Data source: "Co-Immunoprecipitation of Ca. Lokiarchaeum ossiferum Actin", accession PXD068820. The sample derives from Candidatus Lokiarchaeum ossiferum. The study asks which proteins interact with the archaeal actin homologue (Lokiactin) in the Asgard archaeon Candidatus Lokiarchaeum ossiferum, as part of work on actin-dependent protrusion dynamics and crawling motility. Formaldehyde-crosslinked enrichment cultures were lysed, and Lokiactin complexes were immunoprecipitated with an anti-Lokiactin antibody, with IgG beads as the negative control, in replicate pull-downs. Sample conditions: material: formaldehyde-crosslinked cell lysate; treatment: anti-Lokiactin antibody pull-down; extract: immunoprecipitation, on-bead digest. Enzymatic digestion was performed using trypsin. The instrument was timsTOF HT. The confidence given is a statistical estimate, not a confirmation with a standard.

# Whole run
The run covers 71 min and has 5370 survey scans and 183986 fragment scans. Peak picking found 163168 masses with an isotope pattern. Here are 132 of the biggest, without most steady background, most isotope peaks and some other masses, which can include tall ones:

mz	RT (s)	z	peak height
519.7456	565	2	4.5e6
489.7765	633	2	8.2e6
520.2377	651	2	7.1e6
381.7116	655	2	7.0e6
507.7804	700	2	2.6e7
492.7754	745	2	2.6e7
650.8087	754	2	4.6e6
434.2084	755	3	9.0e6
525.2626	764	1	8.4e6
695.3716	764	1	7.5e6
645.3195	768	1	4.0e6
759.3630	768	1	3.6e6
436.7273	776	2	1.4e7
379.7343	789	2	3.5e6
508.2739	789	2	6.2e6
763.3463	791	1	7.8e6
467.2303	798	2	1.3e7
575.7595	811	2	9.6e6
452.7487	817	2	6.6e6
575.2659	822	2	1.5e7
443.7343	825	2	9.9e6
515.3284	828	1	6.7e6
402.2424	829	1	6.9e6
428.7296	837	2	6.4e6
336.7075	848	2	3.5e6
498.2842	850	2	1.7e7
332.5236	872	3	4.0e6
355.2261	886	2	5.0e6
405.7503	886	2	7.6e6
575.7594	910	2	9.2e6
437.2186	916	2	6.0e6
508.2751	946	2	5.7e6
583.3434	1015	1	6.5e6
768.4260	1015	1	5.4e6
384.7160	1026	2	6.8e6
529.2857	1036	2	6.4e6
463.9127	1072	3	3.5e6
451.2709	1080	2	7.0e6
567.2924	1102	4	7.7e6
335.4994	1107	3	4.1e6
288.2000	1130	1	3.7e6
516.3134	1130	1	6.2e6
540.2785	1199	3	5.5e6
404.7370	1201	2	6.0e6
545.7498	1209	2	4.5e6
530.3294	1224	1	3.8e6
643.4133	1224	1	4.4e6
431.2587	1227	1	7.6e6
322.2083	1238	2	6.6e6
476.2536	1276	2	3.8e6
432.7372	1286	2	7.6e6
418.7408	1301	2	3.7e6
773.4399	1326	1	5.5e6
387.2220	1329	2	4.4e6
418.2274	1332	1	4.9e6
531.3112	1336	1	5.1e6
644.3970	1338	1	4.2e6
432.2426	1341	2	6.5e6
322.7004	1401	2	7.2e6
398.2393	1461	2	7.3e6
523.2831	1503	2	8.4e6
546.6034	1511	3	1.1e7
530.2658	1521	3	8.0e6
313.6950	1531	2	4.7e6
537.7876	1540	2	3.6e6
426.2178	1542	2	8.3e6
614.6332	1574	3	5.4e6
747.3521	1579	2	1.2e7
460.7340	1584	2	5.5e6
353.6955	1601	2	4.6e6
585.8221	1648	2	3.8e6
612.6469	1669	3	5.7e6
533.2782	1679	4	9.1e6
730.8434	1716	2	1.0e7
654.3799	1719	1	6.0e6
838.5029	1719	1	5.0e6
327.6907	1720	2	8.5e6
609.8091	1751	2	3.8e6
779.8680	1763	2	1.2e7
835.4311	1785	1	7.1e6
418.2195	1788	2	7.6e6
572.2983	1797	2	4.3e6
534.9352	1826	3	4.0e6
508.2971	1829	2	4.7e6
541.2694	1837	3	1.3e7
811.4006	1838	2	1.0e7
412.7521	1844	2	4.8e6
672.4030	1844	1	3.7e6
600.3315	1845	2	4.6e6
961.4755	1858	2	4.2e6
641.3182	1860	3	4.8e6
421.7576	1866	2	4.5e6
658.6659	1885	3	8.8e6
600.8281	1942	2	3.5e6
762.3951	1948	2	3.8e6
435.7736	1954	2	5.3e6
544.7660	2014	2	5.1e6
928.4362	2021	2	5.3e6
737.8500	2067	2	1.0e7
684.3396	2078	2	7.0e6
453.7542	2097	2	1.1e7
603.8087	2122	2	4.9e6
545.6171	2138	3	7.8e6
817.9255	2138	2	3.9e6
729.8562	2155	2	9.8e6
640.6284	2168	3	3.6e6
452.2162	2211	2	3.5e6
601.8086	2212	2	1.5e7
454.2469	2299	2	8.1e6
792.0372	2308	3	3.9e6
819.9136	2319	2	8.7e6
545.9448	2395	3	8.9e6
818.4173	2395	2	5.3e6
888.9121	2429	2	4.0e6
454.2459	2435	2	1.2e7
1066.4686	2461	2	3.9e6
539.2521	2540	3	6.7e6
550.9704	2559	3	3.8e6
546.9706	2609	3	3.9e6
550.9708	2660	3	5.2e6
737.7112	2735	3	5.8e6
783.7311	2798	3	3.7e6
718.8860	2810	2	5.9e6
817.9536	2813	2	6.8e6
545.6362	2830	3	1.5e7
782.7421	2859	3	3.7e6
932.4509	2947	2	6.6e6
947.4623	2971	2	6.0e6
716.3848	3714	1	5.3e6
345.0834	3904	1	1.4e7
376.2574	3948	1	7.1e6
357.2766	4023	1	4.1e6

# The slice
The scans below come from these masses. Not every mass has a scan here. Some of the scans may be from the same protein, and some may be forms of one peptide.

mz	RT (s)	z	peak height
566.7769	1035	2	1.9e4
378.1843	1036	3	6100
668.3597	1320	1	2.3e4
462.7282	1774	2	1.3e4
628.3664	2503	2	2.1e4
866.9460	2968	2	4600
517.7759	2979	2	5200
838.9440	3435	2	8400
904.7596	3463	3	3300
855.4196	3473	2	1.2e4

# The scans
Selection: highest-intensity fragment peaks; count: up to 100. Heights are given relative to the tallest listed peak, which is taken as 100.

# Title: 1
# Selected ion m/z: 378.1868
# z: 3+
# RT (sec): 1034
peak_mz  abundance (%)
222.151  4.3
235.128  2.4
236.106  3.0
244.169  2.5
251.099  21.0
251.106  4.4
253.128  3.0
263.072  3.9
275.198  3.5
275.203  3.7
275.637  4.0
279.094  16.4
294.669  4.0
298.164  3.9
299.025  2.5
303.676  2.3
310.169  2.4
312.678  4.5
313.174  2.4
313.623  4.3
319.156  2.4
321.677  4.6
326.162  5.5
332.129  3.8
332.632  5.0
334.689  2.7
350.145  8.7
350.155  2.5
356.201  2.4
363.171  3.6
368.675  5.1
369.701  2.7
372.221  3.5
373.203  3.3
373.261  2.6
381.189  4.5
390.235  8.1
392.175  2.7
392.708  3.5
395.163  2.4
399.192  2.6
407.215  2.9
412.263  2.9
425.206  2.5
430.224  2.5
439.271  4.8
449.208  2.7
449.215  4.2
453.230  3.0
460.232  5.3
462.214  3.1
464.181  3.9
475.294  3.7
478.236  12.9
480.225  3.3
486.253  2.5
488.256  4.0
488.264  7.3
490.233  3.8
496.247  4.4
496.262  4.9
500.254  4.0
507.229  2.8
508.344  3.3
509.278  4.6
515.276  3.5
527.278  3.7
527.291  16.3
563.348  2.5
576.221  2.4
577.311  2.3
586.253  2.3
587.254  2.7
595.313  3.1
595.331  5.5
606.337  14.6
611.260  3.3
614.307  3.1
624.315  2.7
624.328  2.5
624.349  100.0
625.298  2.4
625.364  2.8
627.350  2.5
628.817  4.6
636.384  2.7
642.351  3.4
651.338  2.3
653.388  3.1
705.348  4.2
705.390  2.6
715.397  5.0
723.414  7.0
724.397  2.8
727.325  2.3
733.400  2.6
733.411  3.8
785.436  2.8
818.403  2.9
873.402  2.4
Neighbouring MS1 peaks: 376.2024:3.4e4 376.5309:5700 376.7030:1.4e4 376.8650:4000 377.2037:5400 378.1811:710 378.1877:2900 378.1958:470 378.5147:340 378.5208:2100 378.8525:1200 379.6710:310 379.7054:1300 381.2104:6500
Assigned peaks:
275.20,y2
390.24,y3
527.29,y4
624.35,y5
312.68,y5(2+)
723.41,y6
372.22,y3-H2O
373.20,y3-NH3
509.28,y4-H2O
606.34,y5-H2O
303.68,y5-H2O(2+)
350.15,int(PHD)
381.19,int(HDK)
449.22,int(VPHD)
Best candidate: MDYVPHDKK (confidence 98%)

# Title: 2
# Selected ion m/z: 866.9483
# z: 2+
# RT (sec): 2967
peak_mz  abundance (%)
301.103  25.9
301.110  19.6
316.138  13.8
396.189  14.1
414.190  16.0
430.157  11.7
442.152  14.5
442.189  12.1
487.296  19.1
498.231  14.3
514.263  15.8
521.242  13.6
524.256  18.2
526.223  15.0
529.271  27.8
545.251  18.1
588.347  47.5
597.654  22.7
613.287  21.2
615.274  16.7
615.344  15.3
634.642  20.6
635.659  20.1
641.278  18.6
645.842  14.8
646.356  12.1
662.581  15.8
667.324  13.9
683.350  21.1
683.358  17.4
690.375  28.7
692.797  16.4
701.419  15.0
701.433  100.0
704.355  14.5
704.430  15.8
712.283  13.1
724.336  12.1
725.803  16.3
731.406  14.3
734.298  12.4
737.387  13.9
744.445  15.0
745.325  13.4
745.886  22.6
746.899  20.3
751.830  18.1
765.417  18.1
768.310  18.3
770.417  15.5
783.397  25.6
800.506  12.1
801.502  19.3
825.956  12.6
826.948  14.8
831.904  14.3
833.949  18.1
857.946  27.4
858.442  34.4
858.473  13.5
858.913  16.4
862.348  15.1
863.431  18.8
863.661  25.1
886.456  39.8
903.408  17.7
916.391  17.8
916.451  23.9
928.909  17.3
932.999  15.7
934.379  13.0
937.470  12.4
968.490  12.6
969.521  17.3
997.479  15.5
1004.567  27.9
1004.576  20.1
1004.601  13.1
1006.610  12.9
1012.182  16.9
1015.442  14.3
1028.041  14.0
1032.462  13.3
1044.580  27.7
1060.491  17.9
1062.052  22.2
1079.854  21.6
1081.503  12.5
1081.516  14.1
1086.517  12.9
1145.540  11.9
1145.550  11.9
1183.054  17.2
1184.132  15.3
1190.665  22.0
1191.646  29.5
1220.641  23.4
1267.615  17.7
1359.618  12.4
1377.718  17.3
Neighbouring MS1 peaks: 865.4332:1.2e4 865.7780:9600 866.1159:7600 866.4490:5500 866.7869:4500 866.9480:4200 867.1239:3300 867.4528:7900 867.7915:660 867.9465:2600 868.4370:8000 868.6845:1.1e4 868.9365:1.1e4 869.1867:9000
Assigned peaks:
487.30,y4
588.35,y5
701.43,y6
800.51,y7
1004.60,y9
1190.67,y11
745.89,y14(2+)
1032.46,b10
1145.55,b11
396.19,b4-H2O
526.22,b5-NH3
712.28,b7-NH3
768.31,b8-H2O
1015.44,b10-NH3
857.95,p-H2O(2+)
858.44,p-NH3(2+)
Best candidate: EINGEGEGFVLTLQAR (confidence 90%)

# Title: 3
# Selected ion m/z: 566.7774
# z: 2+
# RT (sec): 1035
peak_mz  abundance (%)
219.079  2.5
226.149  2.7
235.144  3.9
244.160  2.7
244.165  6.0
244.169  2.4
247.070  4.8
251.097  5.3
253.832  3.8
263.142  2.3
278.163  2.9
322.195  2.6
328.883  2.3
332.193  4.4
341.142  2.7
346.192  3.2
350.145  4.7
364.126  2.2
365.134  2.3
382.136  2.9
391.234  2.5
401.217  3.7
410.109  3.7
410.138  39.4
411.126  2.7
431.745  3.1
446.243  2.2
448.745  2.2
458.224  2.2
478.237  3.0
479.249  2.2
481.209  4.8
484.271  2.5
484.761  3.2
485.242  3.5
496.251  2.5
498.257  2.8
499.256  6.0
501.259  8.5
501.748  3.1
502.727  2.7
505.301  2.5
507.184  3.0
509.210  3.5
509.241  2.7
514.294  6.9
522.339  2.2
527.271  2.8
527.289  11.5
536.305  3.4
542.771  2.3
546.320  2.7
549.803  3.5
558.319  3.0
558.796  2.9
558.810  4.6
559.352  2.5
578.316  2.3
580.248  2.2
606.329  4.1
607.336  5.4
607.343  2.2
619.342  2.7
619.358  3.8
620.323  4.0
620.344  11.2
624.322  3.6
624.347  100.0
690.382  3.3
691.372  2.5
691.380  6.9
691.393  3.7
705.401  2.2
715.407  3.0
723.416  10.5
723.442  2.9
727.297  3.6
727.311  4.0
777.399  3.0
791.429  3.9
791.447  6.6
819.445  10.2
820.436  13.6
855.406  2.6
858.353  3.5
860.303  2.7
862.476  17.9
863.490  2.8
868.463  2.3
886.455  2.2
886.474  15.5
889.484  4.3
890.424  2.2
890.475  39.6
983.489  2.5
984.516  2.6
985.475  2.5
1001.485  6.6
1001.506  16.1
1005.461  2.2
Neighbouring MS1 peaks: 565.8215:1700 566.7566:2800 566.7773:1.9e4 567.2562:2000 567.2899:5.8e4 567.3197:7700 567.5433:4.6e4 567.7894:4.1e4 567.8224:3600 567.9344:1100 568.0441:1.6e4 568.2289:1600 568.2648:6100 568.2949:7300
Same neutral mass as scan 1, in a different charge state and at about the same time. The peaks in common include that scan's y4, y5 and y6.
Assigned peaks:
527.29,y4
624.35,y5
723.42,y6
886.47,y7
1001.51,y8
501.26,y8(2+)
247.07,b2
410.14,b3
509.21,b4
858.35,b7
606.33,y5-H2O
705.40,y6-H2O
868.46,y7-H2O
983.49,y8-H2O
219.08,a2
382.14,a3
481.21,a4
350.15,int(PHD)
Best candidate: MDYVPHDKK (confidence 99%)

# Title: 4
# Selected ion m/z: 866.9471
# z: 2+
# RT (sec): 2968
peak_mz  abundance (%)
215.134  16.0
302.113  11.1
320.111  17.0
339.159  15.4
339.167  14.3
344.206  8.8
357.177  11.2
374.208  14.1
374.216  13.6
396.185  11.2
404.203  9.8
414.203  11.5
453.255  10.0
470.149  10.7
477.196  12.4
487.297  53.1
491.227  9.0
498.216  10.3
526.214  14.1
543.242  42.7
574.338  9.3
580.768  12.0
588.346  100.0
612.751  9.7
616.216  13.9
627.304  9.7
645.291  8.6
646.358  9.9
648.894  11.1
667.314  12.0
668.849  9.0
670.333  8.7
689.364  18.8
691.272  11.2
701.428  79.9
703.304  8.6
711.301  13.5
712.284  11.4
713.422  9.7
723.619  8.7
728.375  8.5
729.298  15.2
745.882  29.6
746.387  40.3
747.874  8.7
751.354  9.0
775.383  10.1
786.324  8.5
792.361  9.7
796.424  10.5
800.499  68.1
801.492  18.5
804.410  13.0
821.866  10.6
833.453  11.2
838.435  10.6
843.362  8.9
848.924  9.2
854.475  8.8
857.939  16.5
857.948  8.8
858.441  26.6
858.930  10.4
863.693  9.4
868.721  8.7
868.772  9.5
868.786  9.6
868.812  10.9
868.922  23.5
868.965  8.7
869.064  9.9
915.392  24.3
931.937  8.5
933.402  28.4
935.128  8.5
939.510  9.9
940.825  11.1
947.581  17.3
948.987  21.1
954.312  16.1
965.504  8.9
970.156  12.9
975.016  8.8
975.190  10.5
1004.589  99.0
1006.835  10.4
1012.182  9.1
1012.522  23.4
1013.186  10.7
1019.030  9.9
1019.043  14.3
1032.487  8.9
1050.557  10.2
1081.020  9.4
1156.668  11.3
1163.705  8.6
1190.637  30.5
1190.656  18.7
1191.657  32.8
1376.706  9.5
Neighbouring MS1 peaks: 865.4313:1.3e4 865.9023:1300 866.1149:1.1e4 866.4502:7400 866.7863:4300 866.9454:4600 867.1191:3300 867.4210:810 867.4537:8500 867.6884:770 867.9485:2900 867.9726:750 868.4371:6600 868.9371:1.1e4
Same precursor as scan 2 and at about the same time. Recurring here: scan 2's y4, y5, y6, y7, y9, y11 and y14(2+).
Assigned peaks:
374.22,y3
487.30,y4
588.35,y5
701.43,y6
800.50,y7
947.58,y8
1004.59,y9
1190.66,y11
1376.71,y13
745.88,y14(2+)
357.18,b3
414.20,b4
543.24,b5
729.30,b7
786.32,b8
933.40,b9
339.17,b3-H2O
396.19,b4-H2O
526.21,b5-NH3
711.30,b7-H2O
712.28,b7-NH3
915.39,b9-H2O
857.94,p-H2O(2+)
858.44,p-NH3(2+)
746.39,y14(2+) isotope
Best candidate: EINGEGEGFVLTLQAR (confidence 99%)

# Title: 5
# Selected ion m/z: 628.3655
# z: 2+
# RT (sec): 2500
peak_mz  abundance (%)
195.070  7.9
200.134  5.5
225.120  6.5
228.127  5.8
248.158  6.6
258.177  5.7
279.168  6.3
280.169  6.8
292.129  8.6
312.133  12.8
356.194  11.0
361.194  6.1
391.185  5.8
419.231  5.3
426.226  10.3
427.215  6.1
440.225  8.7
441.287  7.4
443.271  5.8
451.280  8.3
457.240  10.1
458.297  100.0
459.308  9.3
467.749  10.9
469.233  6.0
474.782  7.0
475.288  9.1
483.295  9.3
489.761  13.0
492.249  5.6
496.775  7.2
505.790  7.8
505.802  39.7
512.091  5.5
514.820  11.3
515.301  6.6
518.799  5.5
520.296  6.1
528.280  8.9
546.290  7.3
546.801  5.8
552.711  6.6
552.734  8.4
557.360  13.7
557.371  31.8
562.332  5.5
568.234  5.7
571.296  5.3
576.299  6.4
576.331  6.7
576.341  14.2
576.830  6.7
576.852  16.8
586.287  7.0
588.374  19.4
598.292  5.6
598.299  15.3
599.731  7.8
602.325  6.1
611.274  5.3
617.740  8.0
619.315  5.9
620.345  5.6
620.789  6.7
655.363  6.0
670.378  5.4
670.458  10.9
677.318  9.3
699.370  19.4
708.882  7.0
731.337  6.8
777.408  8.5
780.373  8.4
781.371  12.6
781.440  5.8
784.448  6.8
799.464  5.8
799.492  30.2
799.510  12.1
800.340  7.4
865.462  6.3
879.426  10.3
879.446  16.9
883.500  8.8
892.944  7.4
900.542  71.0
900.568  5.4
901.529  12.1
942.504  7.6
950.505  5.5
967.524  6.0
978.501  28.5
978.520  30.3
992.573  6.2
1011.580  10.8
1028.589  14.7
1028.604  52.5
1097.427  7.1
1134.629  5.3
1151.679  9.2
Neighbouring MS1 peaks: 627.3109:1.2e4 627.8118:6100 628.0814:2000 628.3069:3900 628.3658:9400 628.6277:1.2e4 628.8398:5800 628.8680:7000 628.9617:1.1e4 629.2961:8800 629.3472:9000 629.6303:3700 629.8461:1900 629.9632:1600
Assigned peaks:
248.16,y2
458.30,y4
557.37,y5
670.46,y6
799.49,y7
900.54,y8
1028.60,y9
356.19,b3
457.24,b4
586.29,b5
699.37,b6
883.50,y8-NH3
1011.58,y9-NH3
505.80,y9-H2O(2+)
562.33,y10-H2O(2+)
Best candidate: NIQTEIVPLTK (confidence 99%)

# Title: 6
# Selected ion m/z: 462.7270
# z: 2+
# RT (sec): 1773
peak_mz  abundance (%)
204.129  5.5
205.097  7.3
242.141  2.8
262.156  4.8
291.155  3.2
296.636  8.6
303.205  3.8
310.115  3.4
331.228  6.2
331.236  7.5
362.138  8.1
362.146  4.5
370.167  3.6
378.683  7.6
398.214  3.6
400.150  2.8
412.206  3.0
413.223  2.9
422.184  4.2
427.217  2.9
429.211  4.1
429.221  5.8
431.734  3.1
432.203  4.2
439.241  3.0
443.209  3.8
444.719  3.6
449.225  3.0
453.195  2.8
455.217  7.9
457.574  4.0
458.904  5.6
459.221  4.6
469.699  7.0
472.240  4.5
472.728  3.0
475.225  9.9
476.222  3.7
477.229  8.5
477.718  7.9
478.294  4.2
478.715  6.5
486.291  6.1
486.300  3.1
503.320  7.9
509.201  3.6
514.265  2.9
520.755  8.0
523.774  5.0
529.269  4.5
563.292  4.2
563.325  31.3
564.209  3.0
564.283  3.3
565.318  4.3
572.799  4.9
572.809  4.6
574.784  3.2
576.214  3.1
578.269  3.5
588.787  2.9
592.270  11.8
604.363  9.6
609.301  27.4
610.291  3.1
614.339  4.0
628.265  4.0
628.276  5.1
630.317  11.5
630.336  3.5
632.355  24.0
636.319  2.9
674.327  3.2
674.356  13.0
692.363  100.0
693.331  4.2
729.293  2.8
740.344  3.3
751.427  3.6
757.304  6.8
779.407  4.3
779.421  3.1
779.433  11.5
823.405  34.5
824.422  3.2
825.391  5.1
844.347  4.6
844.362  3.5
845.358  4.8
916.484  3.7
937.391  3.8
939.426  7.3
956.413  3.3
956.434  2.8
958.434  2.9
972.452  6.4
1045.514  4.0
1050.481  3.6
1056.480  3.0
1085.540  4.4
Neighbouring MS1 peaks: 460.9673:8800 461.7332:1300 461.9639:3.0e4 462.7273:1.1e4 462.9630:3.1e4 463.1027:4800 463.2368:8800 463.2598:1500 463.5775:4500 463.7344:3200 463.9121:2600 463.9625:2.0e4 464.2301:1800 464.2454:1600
Assigned peaks:
331.24,y3
563.33,y5
692.36,y6
823.41,y7
412.21,y7(2+)
362.14,b3
674.36,y6-H2O
576.21,b5-H2O
475.23,int(ETML)
Best candidate: TMETMLAK (confidence 45%)
Probably co-isolated: KDVEHFESIVGK (3+, m/z 463.24): y3 303.21, b4 472.24, y5 503.32, b5 609.30, y7 779.43, y8 916.48

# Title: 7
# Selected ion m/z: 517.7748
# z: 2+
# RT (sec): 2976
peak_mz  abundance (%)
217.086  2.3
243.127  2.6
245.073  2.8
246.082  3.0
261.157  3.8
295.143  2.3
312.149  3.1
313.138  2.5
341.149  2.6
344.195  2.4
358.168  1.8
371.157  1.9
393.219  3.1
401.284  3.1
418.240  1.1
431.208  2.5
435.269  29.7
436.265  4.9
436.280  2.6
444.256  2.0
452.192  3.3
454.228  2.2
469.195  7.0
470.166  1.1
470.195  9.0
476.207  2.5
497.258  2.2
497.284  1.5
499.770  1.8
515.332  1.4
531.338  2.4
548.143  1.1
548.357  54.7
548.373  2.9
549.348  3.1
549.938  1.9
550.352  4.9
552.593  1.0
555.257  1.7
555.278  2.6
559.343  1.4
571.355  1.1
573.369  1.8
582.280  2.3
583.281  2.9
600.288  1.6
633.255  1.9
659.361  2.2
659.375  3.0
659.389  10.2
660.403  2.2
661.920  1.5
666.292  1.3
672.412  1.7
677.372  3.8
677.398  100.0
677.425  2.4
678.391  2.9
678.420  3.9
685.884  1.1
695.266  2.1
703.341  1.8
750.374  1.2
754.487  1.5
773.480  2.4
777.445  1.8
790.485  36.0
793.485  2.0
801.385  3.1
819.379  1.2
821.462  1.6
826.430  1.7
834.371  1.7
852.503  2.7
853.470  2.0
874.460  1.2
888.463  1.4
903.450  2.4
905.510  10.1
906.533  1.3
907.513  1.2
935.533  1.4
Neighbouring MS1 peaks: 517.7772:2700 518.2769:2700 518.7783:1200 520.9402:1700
Assigned peaks:
435.27,y3
548.36,y4
677.40,y5
790.49,y6
905.51,y7
245.07,b2
600.29,b5
418.24,y3-NH3
659.39,y5-H2O
444.26,y7-H2O(2+)
469.20,b4-H2O
582.28,b5-H2O
217.09,a2
Best candidate: EDIELFLR (confidence 99%)

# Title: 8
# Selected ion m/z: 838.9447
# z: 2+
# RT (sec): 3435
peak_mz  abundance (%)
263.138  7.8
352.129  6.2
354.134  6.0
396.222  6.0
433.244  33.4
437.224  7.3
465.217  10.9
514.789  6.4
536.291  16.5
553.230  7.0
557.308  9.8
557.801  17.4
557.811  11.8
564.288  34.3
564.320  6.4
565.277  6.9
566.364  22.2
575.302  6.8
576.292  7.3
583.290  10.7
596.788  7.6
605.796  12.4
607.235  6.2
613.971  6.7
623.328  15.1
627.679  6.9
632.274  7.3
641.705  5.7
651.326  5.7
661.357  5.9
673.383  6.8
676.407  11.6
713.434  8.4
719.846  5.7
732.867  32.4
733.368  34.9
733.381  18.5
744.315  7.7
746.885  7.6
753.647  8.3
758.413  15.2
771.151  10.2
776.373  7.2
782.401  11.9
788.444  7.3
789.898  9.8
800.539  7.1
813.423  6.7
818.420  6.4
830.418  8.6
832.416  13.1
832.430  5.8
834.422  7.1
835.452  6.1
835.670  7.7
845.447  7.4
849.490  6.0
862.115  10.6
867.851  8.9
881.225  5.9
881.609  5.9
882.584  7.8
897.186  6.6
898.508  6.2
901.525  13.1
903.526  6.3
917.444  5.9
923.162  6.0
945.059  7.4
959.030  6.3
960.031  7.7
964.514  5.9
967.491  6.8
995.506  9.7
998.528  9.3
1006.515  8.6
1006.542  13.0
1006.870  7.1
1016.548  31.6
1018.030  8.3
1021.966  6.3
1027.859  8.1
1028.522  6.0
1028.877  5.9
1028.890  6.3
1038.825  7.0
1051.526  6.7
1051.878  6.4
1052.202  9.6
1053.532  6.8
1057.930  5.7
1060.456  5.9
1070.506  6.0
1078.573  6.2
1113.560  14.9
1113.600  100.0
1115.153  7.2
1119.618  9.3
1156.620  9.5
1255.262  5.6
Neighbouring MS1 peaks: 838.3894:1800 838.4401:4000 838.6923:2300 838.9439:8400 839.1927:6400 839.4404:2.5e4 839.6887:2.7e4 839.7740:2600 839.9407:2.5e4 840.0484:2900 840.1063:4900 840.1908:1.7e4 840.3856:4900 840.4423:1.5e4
Assigned peaks:
901.53,y8
1016.55,y9
1113.60,y10
557.31,y10(2+)
651.33,y12(2+)
732.87,y13(2+)
782.40,y14(2+)
433.24,b4
564.29,b5
776.37,b7
998.53,y9-H2O
536.29,a5
830.42,p-NH3(2+)
557.81,y10(2+) isotope
733.37,y13(2+) isotope
Best candidate: IVYGMPDPTC(cam)LGILK (confidence 90%)

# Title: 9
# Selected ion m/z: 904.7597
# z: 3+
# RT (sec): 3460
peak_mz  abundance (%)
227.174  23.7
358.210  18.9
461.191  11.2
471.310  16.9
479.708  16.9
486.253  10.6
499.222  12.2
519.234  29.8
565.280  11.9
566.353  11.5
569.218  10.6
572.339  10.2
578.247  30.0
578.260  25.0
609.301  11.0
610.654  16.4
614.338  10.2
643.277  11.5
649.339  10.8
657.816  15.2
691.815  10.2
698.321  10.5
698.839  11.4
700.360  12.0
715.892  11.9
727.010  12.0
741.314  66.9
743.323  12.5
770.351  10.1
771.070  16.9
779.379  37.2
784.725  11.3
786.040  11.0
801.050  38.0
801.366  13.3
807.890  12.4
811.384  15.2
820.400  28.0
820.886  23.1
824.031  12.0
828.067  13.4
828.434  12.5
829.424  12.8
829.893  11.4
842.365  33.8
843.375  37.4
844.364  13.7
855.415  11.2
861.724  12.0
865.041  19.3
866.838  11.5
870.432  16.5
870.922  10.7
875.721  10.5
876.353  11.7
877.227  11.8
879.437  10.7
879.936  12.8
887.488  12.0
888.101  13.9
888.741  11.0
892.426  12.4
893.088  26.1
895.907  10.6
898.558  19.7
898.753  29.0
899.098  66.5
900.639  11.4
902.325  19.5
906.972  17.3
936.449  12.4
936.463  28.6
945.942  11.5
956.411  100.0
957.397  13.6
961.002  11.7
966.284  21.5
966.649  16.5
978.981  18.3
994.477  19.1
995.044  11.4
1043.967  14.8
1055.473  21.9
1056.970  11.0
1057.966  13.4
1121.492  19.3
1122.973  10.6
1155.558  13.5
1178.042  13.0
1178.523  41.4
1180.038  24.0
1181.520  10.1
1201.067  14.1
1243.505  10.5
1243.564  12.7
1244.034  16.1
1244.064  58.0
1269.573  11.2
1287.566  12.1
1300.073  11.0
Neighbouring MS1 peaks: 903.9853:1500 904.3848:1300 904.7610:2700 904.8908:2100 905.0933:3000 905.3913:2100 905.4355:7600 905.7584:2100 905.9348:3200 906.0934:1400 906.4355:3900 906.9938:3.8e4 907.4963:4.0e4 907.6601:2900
Assigned peaks:
578.25,y4
741.31,y5
842.37,y6
956.41,y7
1055.47,y8
643.28,y10(2+)
1056.97,y17(2+)
1121.49,y18(2+)
1178.04,y19(2+)
1243.56,y20(2+)
1300.07,y21(2+)
227.17,b2
358.21,b3
657.82,b11(2+)
1269.57,b21(2+)
519.23,y8-H2O(2+)
820.40,b14-H2O(2+)
898.75,p-H2O(3+)
899.10,p-NH3(3+)
Best candidate: ILMLEGMHPEYIETVNTYC(cam)WGR (confidence 99%)

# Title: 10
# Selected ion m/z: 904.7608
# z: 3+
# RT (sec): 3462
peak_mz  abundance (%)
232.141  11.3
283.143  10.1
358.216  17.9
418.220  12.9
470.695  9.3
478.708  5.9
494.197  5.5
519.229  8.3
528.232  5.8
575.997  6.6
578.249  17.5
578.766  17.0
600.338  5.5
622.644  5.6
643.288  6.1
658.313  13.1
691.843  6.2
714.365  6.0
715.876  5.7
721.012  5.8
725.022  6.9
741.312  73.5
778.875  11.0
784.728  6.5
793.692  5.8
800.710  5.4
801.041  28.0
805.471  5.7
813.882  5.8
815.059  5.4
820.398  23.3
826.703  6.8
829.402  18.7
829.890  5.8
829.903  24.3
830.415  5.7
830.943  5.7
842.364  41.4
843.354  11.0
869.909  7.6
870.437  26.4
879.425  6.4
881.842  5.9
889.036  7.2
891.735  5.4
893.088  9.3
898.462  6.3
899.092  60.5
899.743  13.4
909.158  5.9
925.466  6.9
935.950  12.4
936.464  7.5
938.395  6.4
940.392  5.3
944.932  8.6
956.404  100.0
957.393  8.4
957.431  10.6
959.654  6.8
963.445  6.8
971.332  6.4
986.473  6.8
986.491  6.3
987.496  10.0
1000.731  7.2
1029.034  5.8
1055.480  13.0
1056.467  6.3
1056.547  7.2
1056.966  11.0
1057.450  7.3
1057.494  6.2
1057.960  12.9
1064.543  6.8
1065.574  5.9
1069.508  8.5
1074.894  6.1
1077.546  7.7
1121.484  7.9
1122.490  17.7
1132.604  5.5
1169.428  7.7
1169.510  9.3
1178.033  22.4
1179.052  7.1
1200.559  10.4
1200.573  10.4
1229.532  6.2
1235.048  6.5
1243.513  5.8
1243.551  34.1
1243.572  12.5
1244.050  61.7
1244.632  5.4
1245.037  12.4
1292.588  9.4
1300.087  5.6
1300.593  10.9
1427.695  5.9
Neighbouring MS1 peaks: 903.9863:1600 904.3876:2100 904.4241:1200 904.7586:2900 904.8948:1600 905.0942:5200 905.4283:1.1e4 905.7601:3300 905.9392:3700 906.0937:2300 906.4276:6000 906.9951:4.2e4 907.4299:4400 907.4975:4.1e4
Same precursor as scan 9 and at about the same time. Shared peaks include that scan's y7, y8, y10(2+), y17(2+), y18(2+), y19(2+), y20(2+) and y21(2+).
Assigned peaks:
232.14,y2
418.22,y3
578.25,y4
741.31,y5
842.36,y6
956.40,y7
478.71,y7(2+)
1055.48,y8
528.23,y8(2+)
578.77,y9(2+)
643.29,y10(2+)
1056.97,y17(2+)
1121.48,y18(2+)
1178.03,y19(2+)
1243.55,y20(2+)
1300.09,y21(2+)
358.22,b3
600.34,b5
925.47,b8
1427.70,b12
714.37,b12(2+)
778.88,b13(2+)
829.40,b14(2+)
935.95,b16(2+)
986.47,b17(2+)
938.40,y7-H2O
519.23,y8-H2O(2+)
1169.51,y19-NH3(2+)
1235.05,y20-NH3(2+)
820.40,b14-H2O(2+)
899.09,p-NH3(3+)
829.90,b14(2+) isotope
1244.05,y20(2+) isotope
1300.59,y21(2+) isotope
Best candidate: ILMLEGMHPEYIETVNTYC(cam)WGR (confidence 99%)

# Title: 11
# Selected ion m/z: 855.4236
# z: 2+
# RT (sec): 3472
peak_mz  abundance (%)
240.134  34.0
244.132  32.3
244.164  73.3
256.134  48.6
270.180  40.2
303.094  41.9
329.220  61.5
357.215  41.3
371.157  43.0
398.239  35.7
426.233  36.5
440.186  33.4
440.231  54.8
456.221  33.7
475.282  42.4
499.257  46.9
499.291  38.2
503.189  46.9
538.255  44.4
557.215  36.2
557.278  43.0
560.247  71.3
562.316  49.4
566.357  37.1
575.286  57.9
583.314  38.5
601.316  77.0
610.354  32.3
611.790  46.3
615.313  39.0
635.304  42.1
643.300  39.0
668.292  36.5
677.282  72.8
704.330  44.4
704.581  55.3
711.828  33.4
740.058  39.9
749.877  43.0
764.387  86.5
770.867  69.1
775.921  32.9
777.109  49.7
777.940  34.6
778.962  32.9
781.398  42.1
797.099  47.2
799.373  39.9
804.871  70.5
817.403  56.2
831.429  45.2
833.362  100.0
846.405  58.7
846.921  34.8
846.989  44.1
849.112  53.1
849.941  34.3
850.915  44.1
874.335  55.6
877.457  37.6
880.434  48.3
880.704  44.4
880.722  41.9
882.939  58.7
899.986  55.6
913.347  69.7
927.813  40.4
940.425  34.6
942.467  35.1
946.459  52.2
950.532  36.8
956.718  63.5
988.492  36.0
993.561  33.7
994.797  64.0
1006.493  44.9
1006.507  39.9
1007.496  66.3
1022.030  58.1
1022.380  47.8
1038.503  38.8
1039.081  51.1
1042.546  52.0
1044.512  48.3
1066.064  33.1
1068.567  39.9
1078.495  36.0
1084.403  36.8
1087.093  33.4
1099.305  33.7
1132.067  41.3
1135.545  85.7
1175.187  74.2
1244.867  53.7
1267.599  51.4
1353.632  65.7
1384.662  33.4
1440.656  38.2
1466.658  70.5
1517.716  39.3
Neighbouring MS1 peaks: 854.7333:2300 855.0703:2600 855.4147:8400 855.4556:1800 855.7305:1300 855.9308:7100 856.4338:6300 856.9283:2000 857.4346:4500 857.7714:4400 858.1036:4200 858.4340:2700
Assigned peaks:
244.16,y2
601.32,y5
764.39,y6
877.46,y7
1006.51,y8
1135.55,y9
1353.63,y11
1440.66,y12
270.18,b3
357.22,b4
575.29,b6
704.33,b7
833.36,b8
946.46,b9
1466.66,b13
583.31,y5-H2O
988.49,y8-H2O
711.83,y12-H2O(2+)
426.23,b5-H2O
557.28,b6-H2O
329.22,a4
846.41,p-H2O(2+)
846.92,p-NH3(2+)
Best candidate: IGVSSMEELYEDIPK (confidence 99%)

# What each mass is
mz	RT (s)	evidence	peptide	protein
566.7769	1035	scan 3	MDYVPHDKK	Glycine dehydrogenase (Decarboxylating) subunit 1 (A0ABY6HUW3)
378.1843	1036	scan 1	MDYVPHDKK	Glycine dehydrogenase (Decarboxylating) subunit 1 (A0ABY6HUW3)
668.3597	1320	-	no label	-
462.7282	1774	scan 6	TMETMLAK (only a guess)	Glycine dehydrogenase (Decarboxylating) subunit 1 (A0ABY6HUW3), if the peptide is right
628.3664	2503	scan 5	NIQTEIVPLTK	Glycine dehydrogenase (Decarboxylating) subunit 1 (A0ABY6HUW3)
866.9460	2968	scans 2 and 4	EINGEGEGFVLTLQAR	Glycine dehydrogenase (Decarboxylating) subunit 1 (A0ABY6HUW3)
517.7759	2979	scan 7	EDIELFLR	Glycine dehydrogenase (Decarboxylating) subunit 1 (A0ABY6HUW3)
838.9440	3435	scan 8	IVYGMPDPTC(cam)LGILK	Glycine dehydrogenase (Decarboxylating) subunit 1 (A0ABY6HUW3)
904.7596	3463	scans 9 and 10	ILMLEGMHPEYIETVNTYC(cam)WGR	Glycine dehydrogenase (Decarboxylating) subunit 1 (A0ABY6HUW3)
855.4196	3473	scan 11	IGVSSMEELYEDIPK	Glycine dehydrogenase (Decarboxylating) subunit 1 (A0ABY6HUW3)

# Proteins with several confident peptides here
- Scans 1, 2, 3, 4, 5, 7, 8, 9, 10 and 11: 7 peptides of Glycine dehydrogenase (Decarboxylating) subunit 1 (NEF87_002432, A0ABY6HUW3). These scans cover residues 1-9, 18-32, 153-185, 227-241, 290-305 and 424-431 of its 438 residues. Scan 6 may belong here too.